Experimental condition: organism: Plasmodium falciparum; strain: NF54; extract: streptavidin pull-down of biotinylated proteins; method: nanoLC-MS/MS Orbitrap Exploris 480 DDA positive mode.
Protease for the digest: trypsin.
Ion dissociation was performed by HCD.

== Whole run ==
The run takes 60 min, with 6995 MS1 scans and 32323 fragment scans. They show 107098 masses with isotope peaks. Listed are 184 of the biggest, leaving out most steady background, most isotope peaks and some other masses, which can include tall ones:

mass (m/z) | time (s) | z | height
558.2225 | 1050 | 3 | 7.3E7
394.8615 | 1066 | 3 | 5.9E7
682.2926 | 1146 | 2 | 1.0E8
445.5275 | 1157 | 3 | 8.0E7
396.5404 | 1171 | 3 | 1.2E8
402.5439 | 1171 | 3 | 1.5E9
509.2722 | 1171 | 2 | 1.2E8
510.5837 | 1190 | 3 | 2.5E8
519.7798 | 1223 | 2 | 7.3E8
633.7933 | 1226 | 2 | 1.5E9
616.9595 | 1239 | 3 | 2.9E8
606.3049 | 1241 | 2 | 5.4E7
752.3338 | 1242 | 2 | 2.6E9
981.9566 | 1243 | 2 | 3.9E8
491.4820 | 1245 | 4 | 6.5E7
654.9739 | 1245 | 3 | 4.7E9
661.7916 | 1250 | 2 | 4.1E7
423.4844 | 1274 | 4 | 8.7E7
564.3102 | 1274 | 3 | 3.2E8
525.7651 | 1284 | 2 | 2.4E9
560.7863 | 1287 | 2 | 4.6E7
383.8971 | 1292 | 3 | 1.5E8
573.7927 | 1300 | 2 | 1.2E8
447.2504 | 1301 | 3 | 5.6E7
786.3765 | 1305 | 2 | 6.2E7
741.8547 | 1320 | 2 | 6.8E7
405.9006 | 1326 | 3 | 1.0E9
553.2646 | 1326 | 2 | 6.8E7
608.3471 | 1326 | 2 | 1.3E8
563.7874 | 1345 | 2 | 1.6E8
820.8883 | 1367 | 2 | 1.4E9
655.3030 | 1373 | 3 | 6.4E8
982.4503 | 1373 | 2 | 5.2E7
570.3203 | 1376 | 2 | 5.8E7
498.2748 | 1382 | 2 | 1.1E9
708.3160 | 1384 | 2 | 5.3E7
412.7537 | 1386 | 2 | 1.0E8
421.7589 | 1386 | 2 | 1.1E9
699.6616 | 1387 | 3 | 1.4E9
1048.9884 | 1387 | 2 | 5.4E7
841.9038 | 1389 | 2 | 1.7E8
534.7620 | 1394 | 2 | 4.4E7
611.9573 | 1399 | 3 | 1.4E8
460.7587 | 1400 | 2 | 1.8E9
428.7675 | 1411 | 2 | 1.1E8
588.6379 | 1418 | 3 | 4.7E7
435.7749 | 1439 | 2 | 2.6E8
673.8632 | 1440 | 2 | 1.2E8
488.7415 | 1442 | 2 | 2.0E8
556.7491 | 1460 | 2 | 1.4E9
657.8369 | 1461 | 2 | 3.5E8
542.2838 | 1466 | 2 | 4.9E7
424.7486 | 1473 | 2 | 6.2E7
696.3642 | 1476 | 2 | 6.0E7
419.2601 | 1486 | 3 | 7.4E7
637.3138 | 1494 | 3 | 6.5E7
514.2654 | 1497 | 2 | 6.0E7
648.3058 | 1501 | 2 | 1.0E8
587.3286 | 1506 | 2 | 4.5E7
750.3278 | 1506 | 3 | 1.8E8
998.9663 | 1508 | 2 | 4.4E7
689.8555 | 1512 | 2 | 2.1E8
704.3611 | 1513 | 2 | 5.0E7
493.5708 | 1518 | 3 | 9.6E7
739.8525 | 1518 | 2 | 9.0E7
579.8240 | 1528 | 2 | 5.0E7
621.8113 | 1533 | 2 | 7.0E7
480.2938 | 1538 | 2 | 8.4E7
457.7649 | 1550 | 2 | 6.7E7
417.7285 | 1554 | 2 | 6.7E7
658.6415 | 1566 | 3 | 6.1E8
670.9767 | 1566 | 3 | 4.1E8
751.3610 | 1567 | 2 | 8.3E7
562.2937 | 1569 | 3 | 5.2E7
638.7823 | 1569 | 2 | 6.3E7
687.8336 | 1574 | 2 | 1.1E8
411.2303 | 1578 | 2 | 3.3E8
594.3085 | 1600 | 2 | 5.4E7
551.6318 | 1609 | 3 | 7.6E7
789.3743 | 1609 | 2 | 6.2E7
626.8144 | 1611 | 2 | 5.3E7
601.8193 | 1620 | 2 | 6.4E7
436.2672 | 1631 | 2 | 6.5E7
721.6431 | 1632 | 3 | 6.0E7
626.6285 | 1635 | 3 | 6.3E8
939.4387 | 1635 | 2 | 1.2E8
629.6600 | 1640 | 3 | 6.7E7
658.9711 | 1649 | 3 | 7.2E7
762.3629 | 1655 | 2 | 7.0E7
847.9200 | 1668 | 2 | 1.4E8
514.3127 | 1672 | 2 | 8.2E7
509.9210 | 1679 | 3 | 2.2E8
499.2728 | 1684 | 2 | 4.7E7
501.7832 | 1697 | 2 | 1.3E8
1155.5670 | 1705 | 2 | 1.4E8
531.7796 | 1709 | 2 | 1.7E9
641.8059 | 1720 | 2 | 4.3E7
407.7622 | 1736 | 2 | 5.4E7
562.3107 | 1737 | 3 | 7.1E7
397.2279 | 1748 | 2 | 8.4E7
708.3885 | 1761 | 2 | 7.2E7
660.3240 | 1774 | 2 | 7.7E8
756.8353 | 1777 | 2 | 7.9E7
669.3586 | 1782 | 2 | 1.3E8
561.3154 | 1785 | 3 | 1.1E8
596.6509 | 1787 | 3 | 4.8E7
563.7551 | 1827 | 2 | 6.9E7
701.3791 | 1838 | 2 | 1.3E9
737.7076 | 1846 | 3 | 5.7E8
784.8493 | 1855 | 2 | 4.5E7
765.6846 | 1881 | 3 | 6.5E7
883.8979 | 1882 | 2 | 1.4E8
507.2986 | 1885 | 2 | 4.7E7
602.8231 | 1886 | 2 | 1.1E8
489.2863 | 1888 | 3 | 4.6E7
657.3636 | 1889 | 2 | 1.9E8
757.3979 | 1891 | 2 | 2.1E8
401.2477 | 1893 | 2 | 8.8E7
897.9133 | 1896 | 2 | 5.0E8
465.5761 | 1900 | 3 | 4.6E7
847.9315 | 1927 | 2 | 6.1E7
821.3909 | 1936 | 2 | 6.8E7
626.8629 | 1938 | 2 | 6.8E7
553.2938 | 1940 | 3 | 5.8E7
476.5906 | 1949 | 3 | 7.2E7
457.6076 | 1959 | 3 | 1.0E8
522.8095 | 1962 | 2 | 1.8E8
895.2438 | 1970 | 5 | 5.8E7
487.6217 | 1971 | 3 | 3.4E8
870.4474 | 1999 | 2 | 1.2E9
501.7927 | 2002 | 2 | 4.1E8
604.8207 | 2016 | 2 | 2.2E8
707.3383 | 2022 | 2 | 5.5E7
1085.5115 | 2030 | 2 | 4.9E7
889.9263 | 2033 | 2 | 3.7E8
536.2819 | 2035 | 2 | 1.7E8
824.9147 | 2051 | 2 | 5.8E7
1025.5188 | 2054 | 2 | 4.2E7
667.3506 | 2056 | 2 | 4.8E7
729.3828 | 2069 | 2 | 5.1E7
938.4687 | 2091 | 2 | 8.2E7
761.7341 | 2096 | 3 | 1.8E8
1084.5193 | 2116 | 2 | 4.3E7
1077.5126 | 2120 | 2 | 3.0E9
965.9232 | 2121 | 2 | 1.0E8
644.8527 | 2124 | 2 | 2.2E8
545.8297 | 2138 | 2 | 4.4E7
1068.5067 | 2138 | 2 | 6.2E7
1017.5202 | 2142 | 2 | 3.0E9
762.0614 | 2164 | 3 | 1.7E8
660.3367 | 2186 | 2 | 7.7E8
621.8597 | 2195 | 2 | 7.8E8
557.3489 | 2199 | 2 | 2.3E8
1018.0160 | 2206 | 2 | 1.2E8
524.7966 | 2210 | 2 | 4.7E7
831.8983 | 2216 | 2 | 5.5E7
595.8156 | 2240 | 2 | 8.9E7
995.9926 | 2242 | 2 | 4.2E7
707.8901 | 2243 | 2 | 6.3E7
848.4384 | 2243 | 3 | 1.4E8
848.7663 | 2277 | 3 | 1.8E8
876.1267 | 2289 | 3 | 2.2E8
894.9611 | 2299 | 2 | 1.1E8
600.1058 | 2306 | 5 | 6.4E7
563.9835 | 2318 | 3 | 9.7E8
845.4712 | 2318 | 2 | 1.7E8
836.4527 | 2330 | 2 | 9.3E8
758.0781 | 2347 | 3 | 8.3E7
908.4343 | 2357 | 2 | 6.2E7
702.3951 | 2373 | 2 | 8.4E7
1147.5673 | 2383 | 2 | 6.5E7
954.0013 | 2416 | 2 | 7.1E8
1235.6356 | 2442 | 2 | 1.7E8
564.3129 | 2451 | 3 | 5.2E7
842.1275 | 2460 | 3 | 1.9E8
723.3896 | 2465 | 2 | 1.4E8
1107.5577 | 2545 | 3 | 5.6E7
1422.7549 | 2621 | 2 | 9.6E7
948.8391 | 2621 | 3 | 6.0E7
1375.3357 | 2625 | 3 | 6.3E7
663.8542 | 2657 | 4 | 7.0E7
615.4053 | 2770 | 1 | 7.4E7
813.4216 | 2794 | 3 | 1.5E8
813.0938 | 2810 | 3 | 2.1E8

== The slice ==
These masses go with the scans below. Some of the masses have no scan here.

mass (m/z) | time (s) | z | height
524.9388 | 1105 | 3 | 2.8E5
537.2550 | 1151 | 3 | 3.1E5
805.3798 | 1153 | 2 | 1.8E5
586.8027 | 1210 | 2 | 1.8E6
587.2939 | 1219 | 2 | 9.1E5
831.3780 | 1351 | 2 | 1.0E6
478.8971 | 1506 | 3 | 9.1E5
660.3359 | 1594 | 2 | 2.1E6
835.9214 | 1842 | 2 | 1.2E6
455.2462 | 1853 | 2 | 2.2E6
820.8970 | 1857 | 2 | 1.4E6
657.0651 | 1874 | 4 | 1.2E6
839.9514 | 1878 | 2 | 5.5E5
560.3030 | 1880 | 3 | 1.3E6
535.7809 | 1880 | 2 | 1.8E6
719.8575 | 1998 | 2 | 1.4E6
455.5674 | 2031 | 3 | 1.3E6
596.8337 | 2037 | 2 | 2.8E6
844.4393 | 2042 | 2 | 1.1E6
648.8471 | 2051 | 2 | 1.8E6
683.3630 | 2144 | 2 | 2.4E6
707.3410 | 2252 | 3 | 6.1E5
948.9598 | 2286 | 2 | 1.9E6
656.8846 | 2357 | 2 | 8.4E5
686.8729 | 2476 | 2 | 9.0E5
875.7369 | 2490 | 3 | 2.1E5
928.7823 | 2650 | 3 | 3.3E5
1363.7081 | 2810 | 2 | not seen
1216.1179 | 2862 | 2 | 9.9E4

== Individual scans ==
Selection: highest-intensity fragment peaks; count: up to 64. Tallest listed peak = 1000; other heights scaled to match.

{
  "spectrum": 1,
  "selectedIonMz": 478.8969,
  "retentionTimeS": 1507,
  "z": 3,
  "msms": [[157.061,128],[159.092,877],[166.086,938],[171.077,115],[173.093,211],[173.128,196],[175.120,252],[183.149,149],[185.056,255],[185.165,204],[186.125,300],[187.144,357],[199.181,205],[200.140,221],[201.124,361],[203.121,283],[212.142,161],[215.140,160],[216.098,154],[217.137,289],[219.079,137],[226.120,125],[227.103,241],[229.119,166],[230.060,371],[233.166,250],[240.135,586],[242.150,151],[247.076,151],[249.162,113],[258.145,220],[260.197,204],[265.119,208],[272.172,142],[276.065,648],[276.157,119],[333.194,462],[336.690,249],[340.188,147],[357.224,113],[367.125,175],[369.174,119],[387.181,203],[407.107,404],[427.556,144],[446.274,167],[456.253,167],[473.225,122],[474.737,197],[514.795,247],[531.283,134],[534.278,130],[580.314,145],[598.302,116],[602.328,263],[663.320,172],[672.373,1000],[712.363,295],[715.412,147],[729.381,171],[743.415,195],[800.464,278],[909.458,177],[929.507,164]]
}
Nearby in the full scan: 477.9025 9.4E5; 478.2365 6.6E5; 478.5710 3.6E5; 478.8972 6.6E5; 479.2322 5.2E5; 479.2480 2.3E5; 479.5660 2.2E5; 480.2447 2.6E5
Assignment: C(cam)DMVEKPEIWK
Match probability: 99%
Matched peaks:
- y5, 672.373
- immonium W, 159.092
- b2, 276.065
- y2, 333.194
- b3, 407.107
- y6, 800.464
- y5++, 336.690
- y8++, 514.795
- y3, 446.274
- y7-H2O++, 456.253
- y7, 929.507
- internal PEI, 340.188
- y9++, 580.314
- parent-NH3+++, 473.225

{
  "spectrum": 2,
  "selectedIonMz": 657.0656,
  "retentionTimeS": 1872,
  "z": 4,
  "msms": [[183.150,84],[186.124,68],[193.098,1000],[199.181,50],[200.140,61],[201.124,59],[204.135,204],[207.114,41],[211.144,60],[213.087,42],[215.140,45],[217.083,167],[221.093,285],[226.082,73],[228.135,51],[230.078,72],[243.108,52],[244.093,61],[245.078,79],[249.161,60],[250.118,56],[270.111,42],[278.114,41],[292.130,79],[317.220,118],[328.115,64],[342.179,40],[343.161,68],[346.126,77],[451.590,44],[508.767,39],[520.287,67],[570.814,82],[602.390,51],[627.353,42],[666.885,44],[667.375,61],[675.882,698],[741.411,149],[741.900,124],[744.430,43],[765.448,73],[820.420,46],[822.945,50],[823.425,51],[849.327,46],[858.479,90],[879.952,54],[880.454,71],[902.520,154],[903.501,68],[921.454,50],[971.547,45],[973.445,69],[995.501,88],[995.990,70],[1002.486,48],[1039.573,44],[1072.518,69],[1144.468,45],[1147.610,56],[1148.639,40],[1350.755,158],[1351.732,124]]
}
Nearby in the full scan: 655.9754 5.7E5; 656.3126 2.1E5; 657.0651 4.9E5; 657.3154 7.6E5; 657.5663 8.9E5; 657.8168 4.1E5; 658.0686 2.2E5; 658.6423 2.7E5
Assignment: unknown

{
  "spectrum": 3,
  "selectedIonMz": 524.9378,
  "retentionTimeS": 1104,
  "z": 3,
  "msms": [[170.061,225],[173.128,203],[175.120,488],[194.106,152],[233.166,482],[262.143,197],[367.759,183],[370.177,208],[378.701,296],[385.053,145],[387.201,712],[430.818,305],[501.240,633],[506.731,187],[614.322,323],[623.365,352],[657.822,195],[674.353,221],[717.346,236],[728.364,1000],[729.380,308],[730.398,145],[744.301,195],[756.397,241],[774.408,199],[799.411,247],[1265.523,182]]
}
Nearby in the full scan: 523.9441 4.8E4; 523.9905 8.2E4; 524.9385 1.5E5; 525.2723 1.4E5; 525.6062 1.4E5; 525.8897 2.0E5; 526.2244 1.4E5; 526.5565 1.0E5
Assignment: KLTDTNTANLNPDR
Match probability: 90%
Matched peaks:
- y6, 728.364
- y3, 387.201
- y4, 501.240
- y1, 175.120
- y5, 614.322
- b7-H2O++, 378.701
- y7, 799.411
- b7-H2O, 756.397
- y3-NH3, 370.177
- b7, 774.408
- y3++, 194.106

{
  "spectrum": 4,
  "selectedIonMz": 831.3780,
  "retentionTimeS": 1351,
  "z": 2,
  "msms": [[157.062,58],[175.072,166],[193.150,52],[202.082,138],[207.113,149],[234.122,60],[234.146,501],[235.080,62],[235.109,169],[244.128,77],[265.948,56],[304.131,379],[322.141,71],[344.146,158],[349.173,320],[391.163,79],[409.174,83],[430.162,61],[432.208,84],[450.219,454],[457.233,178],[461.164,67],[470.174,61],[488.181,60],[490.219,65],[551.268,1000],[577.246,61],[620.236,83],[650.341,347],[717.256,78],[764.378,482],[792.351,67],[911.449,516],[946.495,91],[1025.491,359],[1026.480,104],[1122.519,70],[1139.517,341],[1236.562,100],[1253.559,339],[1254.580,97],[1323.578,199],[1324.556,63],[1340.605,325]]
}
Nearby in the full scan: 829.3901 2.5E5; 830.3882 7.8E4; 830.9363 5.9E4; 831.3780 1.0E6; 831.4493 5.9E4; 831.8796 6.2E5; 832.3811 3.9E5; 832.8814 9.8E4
Assignment: SSFSNNNFNVTTDSK
Match probability: 99%
Matched peaks:
- y5, 551.268
- y8, 911.449
- y2, 234.146
- y7, 764.378
- y4, 450.219
- b3-H2O, 304.131
- y9, 1025.491
- y6, 650.341
- y10, 1139.517
- y11, 1253.559
- y12, 1340.605
- y3, 349.173
- y12-NH3, 1323.578
- internal SF, 235.109
- b2, 175.072
- internal SF-CO, 207.113
- internal SN, 202.082
- y11-NH3, 1236.562
- y4-H2O, 432.208
- b6-NH3, 620.236
- b4, 409.174
- b4-H2O, 391.163
- b3, 322.141
- y10-NH3, 1122.519
- b2-H2O, 157.062

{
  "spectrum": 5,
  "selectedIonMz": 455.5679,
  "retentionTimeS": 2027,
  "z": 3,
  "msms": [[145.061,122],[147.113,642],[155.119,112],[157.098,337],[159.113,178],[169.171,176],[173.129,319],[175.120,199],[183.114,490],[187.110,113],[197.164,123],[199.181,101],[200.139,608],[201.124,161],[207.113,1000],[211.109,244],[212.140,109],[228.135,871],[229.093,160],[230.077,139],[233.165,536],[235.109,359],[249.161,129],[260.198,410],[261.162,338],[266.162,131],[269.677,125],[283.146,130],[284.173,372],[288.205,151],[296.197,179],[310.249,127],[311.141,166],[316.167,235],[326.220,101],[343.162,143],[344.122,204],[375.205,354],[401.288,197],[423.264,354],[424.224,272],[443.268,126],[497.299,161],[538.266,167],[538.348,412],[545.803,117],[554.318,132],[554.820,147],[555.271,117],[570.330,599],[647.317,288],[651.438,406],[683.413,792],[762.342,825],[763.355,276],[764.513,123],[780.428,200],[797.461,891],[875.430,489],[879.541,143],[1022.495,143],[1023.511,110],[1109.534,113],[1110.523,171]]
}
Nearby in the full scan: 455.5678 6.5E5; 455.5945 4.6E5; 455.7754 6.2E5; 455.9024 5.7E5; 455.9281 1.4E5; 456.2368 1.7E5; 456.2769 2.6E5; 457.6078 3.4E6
Assignment: GVVSFIDSFEHK
Match probability: 99%
Matched peaks:
- y3++, 207.113
- y6, 762.342
- y1, 147.113
- y7, 875.430
- y2, 284.173
- b2, 157.098
- y5, 647.317
- y8, 1022.495
- y2-H2O, 266.162
- y9++, 555.271
- y9, 1109.534
Likely also present: GSLNNDIIHLLR [z=3] - b2 145.061, y1 175.120, y2 288.205, y3 401.288, y4 538.348, y5 651.438, y6 764.513, y7 879.541

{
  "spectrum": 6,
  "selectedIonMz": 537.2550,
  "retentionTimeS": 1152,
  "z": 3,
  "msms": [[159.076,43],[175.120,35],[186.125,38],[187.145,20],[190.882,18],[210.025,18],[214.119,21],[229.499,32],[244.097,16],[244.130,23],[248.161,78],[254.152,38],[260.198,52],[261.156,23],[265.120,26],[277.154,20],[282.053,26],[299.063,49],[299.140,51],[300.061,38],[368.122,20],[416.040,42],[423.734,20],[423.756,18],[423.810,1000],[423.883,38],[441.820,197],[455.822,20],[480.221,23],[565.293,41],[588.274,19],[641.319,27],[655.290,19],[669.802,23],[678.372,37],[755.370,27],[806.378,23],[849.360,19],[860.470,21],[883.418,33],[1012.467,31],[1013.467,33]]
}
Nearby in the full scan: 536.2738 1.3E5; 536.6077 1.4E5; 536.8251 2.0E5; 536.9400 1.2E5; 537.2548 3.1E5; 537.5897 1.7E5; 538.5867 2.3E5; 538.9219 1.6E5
Assignment: GTIYYEQNEHDIK
Match probability: 90%
Matched peaks:
- y2, 260.198
- b2, 159.076
- b3-H2O, 254.152
- y7, 883.418
- y8 iso1, 1013.467
- y8, 1012.467
- y5, 641.319
- y6, 755.370
- y10++, 669.802
- y9++, 588.274

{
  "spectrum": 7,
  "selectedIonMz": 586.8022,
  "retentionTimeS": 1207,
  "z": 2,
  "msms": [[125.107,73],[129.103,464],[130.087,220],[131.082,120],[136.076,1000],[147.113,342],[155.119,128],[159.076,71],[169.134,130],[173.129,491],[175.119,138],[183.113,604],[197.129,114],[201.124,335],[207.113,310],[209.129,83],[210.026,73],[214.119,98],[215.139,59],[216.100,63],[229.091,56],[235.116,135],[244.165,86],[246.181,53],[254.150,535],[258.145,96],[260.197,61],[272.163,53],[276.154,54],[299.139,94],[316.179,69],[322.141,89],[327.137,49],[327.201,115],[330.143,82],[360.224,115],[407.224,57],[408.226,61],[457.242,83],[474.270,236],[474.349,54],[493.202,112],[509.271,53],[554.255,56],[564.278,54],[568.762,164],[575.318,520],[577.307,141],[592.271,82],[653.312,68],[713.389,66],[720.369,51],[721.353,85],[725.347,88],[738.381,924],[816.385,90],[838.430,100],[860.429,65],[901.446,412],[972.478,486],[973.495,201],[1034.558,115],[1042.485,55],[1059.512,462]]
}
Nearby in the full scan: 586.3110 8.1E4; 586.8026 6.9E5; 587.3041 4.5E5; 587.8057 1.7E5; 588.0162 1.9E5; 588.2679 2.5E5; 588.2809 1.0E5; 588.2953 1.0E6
Assignment: LSAYYTNNVK
Match probability: 99%
Matched peaks:
- immonium Y, 136.076
- y6, 738.381
- b2-H2O, 183.113
- b3-H2O, 254.150
- y5, 575.318
- a2, 173.129
- y8, 972.478
- y1-H2O, 129.103
- y9, 1059.512
- y7, 901.446
- y1, 147.113
- b2, 201.124
- y4, 474.270
- y1-NH3, 130.087
- internal SA-CO, 131.082
- y3, 360.224
- internal NV, 214.119
- internal YY-CO, 299.139
- internal SAY, 322.141
- a3, 244.165
- y6-NH3, 721.353
- y4-NH3, 457.242
- internal TNN, 330.143
- internal SA, 159.076
- internal TN, 216.100
- y9-NH3, 1042.485
- b3, 272.163
- y2, 246.181
- y6-H2O, 720.369
- internal YY, 327.137

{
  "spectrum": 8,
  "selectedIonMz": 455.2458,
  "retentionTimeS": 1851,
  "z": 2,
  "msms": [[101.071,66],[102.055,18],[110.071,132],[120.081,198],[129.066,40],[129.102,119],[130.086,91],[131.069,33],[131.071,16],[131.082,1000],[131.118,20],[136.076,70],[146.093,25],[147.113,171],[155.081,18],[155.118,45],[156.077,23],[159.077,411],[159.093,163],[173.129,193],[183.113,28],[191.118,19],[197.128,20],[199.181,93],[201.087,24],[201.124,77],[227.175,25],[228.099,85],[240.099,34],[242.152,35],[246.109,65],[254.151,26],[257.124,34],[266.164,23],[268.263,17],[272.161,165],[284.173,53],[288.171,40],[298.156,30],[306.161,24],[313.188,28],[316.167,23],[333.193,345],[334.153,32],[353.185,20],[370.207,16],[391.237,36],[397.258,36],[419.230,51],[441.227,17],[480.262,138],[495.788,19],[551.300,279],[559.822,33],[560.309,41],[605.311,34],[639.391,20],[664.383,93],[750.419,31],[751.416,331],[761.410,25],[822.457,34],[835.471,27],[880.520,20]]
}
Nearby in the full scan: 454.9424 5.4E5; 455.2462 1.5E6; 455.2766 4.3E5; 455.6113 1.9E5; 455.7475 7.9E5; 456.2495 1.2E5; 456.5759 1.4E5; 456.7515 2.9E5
Assignment: SASLAFWK
Match probability: 99%
Matched peaks:
- a2, 131.082
- b2, 159.077
- y2, 333.193
- y6, 751.416
- y4, 551.300
- immonium F, 120.081
- internal SL-CO, 173.129
- y1, 147.113
- internal ASL, 272.161
- immonium W, 159.093
- y3, 480.262
- y1-H2O, 129.102
- y5, 664.383
- y1-NH3, 130.086
- b3-H2O, 228.099
- internal SL, 201.124
- b3, 246.109
- internal SLAF, 419.230
- y7, 822.457
- internal FW, 334.153
- internal SL-H2O, 183.113
- internal ASL-H2O, 254.151
- internal FW-CO, 306.161
- y2-NH3, 316.167

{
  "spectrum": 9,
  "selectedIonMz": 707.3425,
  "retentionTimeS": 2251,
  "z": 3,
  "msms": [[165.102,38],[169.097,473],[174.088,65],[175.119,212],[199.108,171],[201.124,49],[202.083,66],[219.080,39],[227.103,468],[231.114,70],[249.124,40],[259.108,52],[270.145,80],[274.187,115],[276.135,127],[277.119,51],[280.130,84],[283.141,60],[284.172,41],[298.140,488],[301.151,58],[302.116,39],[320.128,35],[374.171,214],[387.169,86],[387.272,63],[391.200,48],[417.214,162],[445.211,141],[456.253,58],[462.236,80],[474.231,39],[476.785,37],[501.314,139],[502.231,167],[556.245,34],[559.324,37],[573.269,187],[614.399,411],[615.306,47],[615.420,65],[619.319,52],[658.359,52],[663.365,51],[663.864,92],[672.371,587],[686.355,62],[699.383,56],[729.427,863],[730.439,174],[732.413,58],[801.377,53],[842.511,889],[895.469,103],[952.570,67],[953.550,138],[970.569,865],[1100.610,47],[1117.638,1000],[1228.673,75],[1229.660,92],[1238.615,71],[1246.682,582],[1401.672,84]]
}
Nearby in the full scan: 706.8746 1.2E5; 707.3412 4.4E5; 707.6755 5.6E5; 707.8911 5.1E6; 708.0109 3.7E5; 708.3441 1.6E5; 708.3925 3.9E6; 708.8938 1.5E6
Assignment: NSVTSMVYDDIYLYTAHK
Match probability: 90%
Matched peaks:
- y7, 895.469
- y11, 1401.672
- y10, 1238.615
- b2, 202.083
- a2, 174.088
- b3-H2O, 283.141
- y4, 456.253
- b3, 301.151
- y6, 732.413
- y5, 619.319
- y2, 284.172
Likely also present: APEFQIDLNIVR [z=2] - b2 169.097, y1 175.119, y2 274.187, b3 298.140, y3 387.272, b4 445.211, y4 501.314, b5 573.269, y5 614.399, b6 686.355, y6 729.427, b7 801.377, y7 842.511, y8 970.569, y9 1117.638, y10 1246.682

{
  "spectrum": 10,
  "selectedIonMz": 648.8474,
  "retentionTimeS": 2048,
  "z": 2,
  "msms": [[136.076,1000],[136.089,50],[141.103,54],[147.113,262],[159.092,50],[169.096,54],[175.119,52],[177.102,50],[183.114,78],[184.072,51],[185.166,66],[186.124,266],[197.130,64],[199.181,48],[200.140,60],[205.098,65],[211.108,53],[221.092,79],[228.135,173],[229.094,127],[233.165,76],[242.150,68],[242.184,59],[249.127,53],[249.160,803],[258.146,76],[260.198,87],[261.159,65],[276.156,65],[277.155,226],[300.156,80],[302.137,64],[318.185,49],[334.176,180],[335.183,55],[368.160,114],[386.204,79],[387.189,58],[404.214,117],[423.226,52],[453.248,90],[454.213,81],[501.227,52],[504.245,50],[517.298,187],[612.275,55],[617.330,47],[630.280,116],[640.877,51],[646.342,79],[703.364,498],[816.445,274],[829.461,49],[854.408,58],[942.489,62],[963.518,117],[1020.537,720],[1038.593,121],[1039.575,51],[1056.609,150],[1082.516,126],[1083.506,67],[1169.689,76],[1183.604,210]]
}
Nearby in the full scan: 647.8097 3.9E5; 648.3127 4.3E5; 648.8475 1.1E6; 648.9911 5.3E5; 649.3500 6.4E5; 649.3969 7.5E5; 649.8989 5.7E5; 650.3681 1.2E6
Assignment: IYGFLGELQEK
Match probability: 99%
Matched peaks:
- immonium Y, 136.076
- a2, 249.160
- y9, 1020.537
- y6, 703.364
- y7, 816.445
- y1, 147.113
- b2, 277.155
- y10, 1183.604
- y4, 517.298
- b3, 334.176
- y8, 963.518
- y3, 404.214
- internal YGF, 368.160
- internal LGE, 300.156
- y3-H2O, 386.204
- internal YG, 221.092
- y5, 646.342
- internal FL-CO, 233.165
- y2-H2O, 258.146
- internal LQ, 242.150
- internal GF, 205.098
- y2, 276.156
- internal FL, 261.159
- y3-NH3, 387.189
- internal GF-CO, 177.102

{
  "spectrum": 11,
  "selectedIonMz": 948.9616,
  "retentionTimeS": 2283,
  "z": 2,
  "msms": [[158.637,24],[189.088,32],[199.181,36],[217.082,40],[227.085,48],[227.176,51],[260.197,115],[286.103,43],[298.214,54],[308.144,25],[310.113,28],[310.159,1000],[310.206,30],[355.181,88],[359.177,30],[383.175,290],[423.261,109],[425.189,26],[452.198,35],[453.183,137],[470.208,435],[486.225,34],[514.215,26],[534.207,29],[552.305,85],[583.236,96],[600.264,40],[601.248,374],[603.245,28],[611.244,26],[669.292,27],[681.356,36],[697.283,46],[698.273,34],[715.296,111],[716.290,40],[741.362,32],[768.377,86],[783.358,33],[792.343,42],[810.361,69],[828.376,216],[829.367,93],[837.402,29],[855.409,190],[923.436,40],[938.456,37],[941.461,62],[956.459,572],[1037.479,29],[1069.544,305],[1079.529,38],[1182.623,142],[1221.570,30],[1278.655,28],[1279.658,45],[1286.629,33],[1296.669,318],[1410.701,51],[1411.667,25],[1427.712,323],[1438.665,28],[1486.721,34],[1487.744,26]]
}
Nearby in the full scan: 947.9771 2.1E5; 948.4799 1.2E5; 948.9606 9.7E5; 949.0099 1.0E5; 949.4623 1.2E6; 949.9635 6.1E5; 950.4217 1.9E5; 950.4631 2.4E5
Assignment: DK(bio)MNLITSSEEYLK
Match probability: 90%
Matched peaks:
- y8, 956.459
- b2, 470.208
- b3, 601.248
- y12, 1427.712
- y11, 1296.669
- y9, 1069.544
- b5, 828.376
- y7, 855.409
- y10, 1182.623
- b2-NH3, 453.183
- y2, 260.197
- b4, 715.296
- y3, 423.261
- b3-H2O, 583.236
- y6, 768.377
- y4, 552.305
- b5-H2O, 810.361
- b6, 941.461
- internal LI, 227.176
- b4-H2O, 697.283
- internal SE, 217.082
- internal K(bio)MN, 600.264
- y8-H2O, 938.456
- internal LI-CO, 199.181
- b2-H2O, 452.198
- internal TS, 189.088
- internal MNL, 359.177
- y7-H2O, 837.402
- y11-H2O, 1278.655

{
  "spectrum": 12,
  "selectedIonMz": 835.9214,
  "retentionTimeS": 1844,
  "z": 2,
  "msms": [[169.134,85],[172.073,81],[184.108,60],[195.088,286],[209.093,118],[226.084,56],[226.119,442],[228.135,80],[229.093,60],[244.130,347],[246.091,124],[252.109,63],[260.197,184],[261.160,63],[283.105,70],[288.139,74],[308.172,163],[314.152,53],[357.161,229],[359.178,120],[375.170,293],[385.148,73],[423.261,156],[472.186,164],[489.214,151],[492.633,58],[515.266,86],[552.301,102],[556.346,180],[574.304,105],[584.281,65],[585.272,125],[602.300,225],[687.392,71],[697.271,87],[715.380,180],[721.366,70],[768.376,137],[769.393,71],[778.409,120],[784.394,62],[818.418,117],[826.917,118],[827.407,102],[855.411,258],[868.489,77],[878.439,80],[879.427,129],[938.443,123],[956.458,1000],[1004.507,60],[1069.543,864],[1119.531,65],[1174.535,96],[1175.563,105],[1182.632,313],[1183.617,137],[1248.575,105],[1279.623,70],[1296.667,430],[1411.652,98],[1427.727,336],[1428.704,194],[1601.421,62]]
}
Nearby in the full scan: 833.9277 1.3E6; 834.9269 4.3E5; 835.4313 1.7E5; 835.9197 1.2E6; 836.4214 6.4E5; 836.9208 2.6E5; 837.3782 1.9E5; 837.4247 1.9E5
Against scan 11, this peptide measures about 226.08 Da lighter. Shared peaks include scan 11's y4, y6, y7, y8, y9, y10, y11 and y12. Shifted by that mass: scan 11's b2 to 244.130, b3 to 375.170, b4 to 489.214, b5 to 602.300, b6 to 715.380.
Assignment: DKMNLITSSEEYLK
Match probability: 99%
Matched peaks:
- y8, 956.458
- y9, 1069.543
- b2-H2O, 226.119
- y11, 1296.667
- b2, 244.130
- y12, 1427.727
- y10, 1182.632
- b3, 375.170
- y7, 855.411
- b3-H2O, 357.161
- b5, 602.300
- y2, 260.197
- b6, 715.380
- b4-NH3, 472.186
- y3, 423.261
- b4, 489.214
- y6, 768.376
- b5-NH3, 585.272
- internal MN, 246.091
- y8-H2O, 938.443
- internal MNL, 359.178
- y13++, 778.409
- parent-H2O++, 826.917
- a5, 574.304
- b11, 1248.575
- y4, 552.301
- parent-NH3++, 827.407
- b12, 1411.652
- internal NL, 228.135
- y13-H2O++, 769.393
- y11-NH3, 1279.623
- b10, 1119.531
- b5-H2O, 584.281

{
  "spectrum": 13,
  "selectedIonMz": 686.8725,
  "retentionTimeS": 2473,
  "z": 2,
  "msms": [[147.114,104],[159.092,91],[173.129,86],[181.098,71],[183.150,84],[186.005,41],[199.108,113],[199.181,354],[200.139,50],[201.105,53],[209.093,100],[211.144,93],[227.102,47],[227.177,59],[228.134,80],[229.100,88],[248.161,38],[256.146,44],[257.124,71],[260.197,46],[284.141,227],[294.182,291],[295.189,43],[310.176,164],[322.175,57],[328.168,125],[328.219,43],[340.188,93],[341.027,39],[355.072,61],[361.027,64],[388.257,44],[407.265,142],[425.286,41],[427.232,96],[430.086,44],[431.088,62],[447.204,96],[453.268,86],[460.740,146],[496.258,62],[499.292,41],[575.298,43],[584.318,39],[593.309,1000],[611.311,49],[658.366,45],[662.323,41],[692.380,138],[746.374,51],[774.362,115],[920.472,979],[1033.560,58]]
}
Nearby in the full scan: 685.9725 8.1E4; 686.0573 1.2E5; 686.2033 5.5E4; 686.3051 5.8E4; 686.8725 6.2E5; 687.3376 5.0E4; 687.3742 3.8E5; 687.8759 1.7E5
Assignment: EPLIPMVPWYK
Match probability: 99%
Matched peaks:
- y4, 593.309
- y7, 920.472
- internal LI-CO, 199.181
- internal PW, 284.141
- y2, 310.176
- y7++, 460.740
- y5, 692.380
- internal PMV, 328.168
- a2, 199.108
- y1, 147.114
- b2-H2O, 209.093
- internal PWY, 447.204
- internal PL, 211.144
- b3, 340.188
- immonium W, 159.092
- internal PM, 229.100
- b4, 453.268
- internal PL-CO, 183.150
- y3, 496.258
- internal LI, 227.177
- y8, 1033.560
- b3-H2O, 322.175
- internal PM-CO, 201.105
- b2, 227.102
- internal PW-CO, 256.146
- y4-H2O, 575.298

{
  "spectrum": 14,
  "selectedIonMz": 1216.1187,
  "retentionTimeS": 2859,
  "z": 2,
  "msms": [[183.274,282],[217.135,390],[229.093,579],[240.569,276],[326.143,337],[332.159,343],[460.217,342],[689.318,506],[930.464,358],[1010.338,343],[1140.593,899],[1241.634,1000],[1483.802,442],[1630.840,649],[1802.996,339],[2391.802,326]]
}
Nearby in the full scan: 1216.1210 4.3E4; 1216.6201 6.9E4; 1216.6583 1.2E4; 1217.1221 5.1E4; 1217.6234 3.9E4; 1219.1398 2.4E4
Assignment: NNPFSQIFEITPIIQSYYEK
Match probability: 90%
Matched peaks:
- y10, 1241.634
- y9, 1140.593
- y13, 1630.840
- b2, 229.093
- y5, 689.318
- y7, 930.464
- internal PFS, 332.159
- internal PFSQ, 460.217
- b3, 326.143

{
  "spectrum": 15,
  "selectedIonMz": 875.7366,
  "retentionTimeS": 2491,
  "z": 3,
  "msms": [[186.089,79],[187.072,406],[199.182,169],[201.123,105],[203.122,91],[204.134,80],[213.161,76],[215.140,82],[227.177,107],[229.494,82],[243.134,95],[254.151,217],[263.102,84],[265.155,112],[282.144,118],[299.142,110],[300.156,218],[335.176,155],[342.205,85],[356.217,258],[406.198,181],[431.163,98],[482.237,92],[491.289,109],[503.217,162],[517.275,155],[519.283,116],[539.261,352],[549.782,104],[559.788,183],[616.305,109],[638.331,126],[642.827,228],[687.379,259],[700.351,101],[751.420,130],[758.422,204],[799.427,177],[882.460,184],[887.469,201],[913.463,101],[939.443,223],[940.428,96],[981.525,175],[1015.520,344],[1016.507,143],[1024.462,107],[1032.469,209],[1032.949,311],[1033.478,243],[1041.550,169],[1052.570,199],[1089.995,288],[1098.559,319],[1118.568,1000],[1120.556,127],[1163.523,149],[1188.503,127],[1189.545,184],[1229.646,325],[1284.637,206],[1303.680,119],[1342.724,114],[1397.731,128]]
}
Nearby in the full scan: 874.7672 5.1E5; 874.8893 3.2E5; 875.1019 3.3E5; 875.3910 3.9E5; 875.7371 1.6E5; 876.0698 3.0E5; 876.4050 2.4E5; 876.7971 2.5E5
Assignment: EGIFDGEC(cam)GDELNHAVMLVGFGMK
Match probability: 99%
Matched peaks:
- b2, 187.072
- y5, 539.261
- y20++, 1089.995
- y17++, 939.443
- b3, 300.156
- y19++, 1032.469
- y10, 1052.570
- y8, 882.460
- y9, 981.525
- y3, 335.176
- y21++, 1163.523
- y7, 751.420
- y6, 638.331
- y12, 1303.680
- b3-H2O, 282.144
- y13-NH3++, 700.351
- y4, 482.237
Likely also present: RVEESVVNQGWITLQEAGINLDR [z=3] - y4 517.275, y6 687.379, y7 758.422, b7 799.427, y9 1015.520, b10 1098.559, y11 1229.646, b11 1284.637

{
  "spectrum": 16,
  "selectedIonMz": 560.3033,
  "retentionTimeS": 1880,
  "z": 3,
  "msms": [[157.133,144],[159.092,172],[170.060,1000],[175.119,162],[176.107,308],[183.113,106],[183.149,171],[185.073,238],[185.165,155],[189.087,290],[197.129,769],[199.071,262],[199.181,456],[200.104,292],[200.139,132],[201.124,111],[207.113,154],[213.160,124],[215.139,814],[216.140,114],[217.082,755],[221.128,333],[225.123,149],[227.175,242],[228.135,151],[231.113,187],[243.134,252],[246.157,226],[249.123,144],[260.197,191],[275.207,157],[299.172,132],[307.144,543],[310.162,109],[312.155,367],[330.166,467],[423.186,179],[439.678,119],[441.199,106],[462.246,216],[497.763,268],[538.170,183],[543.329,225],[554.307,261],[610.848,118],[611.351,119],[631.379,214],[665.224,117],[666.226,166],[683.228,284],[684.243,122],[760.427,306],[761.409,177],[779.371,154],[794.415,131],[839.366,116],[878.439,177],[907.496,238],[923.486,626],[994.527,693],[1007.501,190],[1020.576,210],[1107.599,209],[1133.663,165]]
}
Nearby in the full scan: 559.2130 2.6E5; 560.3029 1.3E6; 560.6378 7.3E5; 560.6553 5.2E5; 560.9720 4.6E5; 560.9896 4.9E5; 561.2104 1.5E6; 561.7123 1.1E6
Assignment: ELSELLAYENEIKK
Match probability: 99%
Matched peaks:
- a2, 215.139
- y8, 994.527
- y7, 923.486
- b3, 330.166
- b3-H2O, 312.155
- y6, 760.427
- y8++, 497.763
- y9++, 554.307
- b2, 243.134
- y7++, 462.246
- y5, 631.379
- y9, 1107.599
- y2, 275.207
- b2-H2O, 225.123
- y10++ iso1, 611.351
- y10++, 610.848
- a2 iso1, 216.140
- b4-H2O, 441.199

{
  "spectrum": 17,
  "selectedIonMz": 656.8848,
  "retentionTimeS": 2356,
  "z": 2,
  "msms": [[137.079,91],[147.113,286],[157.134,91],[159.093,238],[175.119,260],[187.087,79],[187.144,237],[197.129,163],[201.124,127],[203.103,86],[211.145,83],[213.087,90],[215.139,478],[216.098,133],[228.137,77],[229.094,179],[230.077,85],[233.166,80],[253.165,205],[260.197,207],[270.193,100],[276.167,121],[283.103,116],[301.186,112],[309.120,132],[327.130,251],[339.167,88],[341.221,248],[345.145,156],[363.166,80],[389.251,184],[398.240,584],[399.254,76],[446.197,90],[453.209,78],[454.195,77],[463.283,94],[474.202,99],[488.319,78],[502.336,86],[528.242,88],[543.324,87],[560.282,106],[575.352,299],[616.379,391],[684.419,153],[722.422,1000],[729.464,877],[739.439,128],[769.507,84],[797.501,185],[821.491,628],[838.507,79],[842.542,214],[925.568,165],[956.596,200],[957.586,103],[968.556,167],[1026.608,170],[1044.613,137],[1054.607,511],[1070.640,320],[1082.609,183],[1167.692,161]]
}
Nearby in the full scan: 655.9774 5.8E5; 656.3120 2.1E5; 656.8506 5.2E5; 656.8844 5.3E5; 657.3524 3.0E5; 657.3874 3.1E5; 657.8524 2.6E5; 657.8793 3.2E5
Assignment: EINNILNIITR
Match probability: 99%
Matched peaks:
- y6, 729.464
- a2, 215.139
- y5, 616.379
- y9, 1070.640
- y1, 175.119
- internal NIL, 341.221
- y7, 842.542
- y8, 956.596
- y3, 389.251
- y2, 276.167
- b3-H2O, 339.167
- y4, 502.336
- b4-H2O, 453.209
- b4-NH3, 454.195
Likely also present: ETNFVFSSLLR [z=2] - y4 488.319, y5 575.352, y6 722.422, y7 821.491, y8 968.556, y9 1082.609

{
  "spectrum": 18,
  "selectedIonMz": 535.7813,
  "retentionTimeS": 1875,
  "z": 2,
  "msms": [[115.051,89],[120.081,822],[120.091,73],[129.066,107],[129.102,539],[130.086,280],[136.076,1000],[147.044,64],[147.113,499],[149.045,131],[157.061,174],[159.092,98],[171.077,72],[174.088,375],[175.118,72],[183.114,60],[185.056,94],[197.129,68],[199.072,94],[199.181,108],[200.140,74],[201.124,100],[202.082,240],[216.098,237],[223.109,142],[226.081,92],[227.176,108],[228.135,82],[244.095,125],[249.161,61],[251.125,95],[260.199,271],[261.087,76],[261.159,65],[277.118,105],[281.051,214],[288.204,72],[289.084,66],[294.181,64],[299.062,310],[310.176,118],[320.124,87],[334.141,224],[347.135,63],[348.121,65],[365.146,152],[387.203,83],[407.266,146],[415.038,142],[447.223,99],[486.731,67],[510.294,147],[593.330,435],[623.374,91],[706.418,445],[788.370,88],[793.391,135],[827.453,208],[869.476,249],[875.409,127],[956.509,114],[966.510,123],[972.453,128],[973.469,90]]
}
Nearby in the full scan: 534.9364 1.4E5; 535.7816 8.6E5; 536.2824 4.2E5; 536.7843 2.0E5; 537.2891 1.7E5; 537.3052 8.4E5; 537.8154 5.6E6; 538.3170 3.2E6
Assignment: NSYLGEFIK
Match probability: 99%
Matched peaks:
- immonium Y, 136.076
- immonium F, 120.081
- y1-H2O, 129.102
- y1, 147.113
- y6, 706.418
- y5, 593.330
- a2, 174.088
- y1-NH3, 130.086
- y2, 260.199
- y7, 869.476
- b2, 202.082
- internal GEF, 334.141
- b3, 365.146
- y3, 407.266
- y8, 956.509
- internal EF, 277.118
- internal LGEF, 447.223
- b2-NH3, 185.056
- internal FI, 261.159
- b3-NH3, 348.121
- b3-H2O, 347.135

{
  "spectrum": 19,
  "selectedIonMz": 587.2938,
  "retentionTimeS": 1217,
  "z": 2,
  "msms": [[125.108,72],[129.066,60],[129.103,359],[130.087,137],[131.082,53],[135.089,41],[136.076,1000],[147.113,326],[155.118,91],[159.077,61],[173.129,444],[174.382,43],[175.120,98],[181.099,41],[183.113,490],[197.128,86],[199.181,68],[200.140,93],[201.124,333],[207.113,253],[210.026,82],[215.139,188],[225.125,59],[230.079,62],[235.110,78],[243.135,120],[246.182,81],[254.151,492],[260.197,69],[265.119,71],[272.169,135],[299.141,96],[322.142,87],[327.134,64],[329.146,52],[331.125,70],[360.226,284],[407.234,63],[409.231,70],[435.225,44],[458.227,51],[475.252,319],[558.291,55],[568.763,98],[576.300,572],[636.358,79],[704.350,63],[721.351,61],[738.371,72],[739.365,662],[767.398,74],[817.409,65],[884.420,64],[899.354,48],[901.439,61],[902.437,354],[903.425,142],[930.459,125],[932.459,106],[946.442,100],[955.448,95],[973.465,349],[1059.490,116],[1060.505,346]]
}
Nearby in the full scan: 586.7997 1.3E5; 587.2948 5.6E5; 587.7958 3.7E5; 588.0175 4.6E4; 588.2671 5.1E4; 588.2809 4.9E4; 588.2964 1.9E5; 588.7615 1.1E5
Against scan 7, the neutral mass is about 0.98 Da heavier. Recurring here: scan 7's b2, y1, y2 and y3. Shifted by that mass: scan 7's y4 to 475.252, y5 to 576.300, y6 to 739.365, y7 to 902.437, y8 to 973.465.
Assignment: LSAYYTN(deam)NVK
Match probability: 95%
Matched peaks:
- immonium Y, 136.076
- y6, 739.365
- y5, 576.300
- b3-H2O, 254.151
- b2-H2O, 183.113
- a2, 173.129
- y1-H2O, 129.103
- y7, 902.437
- y8, 973.465
- y9, 1060.505
- b2, 201.124
- y1, 147.113
- y4, 475.252
- y3, 360.226
- internal AY-CO, 207.113
- y1-NH3, 130.087
- internal YY-CO, 299.141
- y8-H2O, 955.448
- internal SAY, 322.142
- y2, 246.182
- internal AY, 235.110
- internal YT, 265.119
- internal TN(deam)N, 331.125
- y7-H2O, 884.420
- internal YY, 327.134
- a4, 407.234
- internal N(deam)N, 230.079
- internal SA, 159.077
- y6-H2O, 721.351
- y5-H2O, 558.291
- internal SA-CO, 131.082
- internal N(deam)NV, 329.146
- y4-NH3, 458.227
- b4, 435.225

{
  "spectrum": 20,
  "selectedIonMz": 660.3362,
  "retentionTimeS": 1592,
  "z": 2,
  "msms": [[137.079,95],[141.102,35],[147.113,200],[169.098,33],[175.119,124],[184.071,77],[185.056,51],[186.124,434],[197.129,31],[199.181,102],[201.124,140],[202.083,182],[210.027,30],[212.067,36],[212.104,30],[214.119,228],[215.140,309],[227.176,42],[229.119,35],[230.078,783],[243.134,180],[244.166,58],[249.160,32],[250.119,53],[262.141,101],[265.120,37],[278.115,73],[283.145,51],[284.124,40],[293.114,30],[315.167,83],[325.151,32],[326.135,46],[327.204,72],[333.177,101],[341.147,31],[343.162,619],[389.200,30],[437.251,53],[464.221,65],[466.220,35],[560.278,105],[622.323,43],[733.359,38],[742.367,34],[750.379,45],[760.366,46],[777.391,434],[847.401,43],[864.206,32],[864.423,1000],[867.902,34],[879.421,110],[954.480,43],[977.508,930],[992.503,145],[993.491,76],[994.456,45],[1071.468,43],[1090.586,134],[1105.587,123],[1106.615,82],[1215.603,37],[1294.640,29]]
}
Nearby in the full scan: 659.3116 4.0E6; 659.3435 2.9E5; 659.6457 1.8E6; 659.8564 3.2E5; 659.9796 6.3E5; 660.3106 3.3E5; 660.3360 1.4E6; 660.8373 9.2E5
Assignment: NDIISPNEYVR
Match probability: 99%
Matched peaks:
- y7, 864.423
- y8, 977.508
- b2, 230.078
- b3, 343.162
- y6, 777.391
- a2, 202.083
- internal IS, 201.124
- y9, 1090.586
- y1, 175.119
- internal II-CO, 199.181
- a3, 315.167
- y3, 437.251
- y6-NH3, 760.366
- b3-NH3, 326.135
- y7-NH3, 847.401
- b6-H2O, 622.323
- internal II, 227.176
- internal EY-CO, 265.120
- b2-H2O, 212.067
- internal DI, 229.119
- b3-H2O, 325.151
- internal PNE, 341.147
- internal EY, 293.114
- y6++, 389.200
- internal PN, 212.104
Likely also present: NVIIEQSFGSPK [z=2] - y1 147.113, b2 214.119, y2 244.166, b3 327.204, y7 750.379, y8 879.421, y9 992.503, y10 1105.587

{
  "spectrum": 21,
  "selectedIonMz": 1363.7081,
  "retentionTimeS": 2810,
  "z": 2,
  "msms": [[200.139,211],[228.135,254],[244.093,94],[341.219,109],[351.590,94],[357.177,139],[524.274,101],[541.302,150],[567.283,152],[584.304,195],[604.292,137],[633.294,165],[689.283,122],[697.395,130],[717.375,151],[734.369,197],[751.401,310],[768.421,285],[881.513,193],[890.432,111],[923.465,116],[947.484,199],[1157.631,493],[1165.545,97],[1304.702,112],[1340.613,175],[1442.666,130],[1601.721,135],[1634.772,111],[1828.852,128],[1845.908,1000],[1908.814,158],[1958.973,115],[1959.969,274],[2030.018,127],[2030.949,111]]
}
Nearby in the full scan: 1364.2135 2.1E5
Assignment: NILNELALPNSENFPIMVLNEDVK
Match probability: 90%
Matched peaks:
- y16, 1845.908
- y10, 1157.631
- b7-NH3, 751.401
- b7, 768.421
- b2, 228.135
- a2, 200.139
- y8, 947.484
- b5, 584.304
- b8, 881.513
- b5-NH3, 567.283
- y6, 717.375
- internal LNE, 357.177
- y5, 604.292
- b6, 697.395
- y16-NH3, 1828.852
- y18, 2030.018
- y16++, 923.465
- y17, 1958.973
- y11, 1304.702
- b3, 341.219
- internal NE, 244.093

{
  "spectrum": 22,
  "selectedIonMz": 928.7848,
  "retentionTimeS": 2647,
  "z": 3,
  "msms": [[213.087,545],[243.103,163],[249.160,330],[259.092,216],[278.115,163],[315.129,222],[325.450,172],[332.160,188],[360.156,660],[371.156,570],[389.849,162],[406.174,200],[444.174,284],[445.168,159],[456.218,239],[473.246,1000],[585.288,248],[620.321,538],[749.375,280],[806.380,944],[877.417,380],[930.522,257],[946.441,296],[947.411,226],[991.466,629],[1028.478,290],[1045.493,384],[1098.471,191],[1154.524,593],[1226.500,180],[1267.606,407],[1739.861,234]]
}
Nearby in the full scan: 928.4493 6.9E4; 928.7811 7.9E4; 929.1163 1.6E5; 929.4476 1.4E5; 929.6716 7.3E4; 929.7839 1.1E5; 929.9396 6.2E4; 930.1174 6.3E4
Assignment: NAEEIQNFVPDFIIYNAGEFPSNR
Match probability: 90%
Matched peaks:
- y4, 473.246
- y7, 806.380
- internal PDF, 360.156
- y9, 991.466
- y10, 1154.524
- internal PD, 213.087
- y5, 620.321
- y11, 1267.606
- b9, 1045.493
- y8, 877.417
- b8, 946.441
- b9-NH3, 1028.478
- b4, 444.174
- y4-NH3, 456.218
- y15, 1739.861
- b3, 315.129
- internal EE, 259.092
- internal YNAG, 406.174
- internal FPS, 332.160
- internal YN, 278.115

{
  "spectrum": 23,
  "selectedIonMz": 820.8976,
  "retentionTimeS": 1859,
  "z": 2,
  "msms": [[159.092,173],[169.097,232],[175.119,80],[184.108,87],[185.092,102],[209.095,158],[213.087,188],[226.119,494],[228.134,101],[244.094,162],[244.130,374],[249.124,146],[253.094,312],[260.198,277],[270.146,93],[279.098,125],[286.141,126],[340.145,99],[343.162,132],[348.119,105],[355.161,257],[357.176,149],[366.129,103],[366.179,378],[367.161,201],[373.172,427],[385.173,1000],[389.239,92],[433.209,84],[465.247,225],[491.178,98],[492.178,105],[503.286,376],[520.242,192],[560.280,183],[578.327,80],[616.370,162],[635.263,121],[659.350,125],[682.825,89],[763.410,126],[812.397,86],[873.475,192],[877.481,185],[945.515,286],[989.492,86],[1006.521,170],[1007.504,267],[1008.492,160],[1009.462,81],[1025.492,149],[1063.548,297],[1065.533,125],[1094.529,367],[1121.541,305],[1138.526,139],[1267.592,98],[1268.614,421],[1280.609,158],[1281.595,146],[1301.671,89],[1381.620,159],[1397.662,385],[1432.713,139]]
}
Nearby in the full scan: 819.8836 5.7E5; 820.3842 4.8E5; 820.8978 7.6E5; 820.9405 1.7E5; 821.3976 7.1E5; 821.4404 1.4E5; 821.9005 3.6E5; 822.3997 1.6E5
Assignment: DKEFDENFINEIK
Match probability: 99%
Matched peaks:
- b2-H2O, 226.119
- b3, 373.172
- y10, 1268.614
- y11, 1397.662
- y4, 503.286
- b2, 244.130
- y9, 1121.541
- y2, 260.198
- b3-H2O, 355.161
- b4, 520.242
- y7, 877.481
- y8, 1006.521
- y5, 616.370
- internal INE, 357.176
- b9, 1138.526
- b5, 635.263
- y3, 389.239
- y8-NH3, 989.492

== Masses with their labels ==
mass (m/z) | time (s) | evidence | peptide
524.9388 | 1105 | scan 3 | KLTDTNTANLNPDR
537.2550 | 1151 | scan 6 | GTIYYEQNEHDIK
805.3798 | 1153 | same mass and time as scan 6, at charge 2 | GTIYYEQNEHDIK
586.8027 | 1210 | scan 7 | LSAYYTNNVK
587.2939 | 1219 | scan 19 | LSAYYTN(deam)NVK
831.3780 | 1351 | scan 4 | SSFSNNNFNVTTDSK
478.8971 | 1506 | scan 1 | C(cam)DMVEKPEIWK
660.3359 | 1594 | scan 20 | NDIISPNEYVR
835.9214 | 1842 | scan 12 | DKMNLITSSEEYLK
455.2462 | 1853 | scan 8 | SASLAFWK
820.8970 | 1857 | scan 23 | DKEFDENFINEIK
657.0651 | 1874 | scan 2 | unlabelled
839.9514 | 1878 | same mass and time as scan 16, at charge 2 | ELSELLAYENEIKK
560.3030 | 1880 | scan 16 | ELSELLAYENEIKK
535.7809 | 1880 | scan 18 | NSYLGEFIK
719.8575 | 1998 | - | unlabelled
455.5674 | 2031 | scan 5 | GVVSFIDSFEHK
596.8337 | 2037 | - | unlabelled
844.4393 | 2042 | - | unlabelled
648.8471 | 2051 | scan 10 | IYGFLGELQEK
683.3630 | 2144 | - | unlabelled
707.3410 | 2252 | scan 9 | NSVTSMVYDDIYLYTAHK
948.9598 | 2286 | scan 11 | DK(bio)MNLITSSEEYLK
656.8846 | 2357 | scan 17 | EINNILNIITR
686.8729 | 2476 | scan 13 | EPLIPMVPWYK
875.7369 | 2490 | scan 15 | EGIFDGEC(cam)GDELNHAVMLVGFGMK
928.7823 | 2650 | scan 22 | NAEEIQNFVPDFIIYNAGEFPSNR
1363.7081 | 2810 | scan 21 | NILNELALPNSENFPIMVLNEDVK
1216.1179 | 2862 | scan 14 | NNPFSQIFEITPIIQSYYEK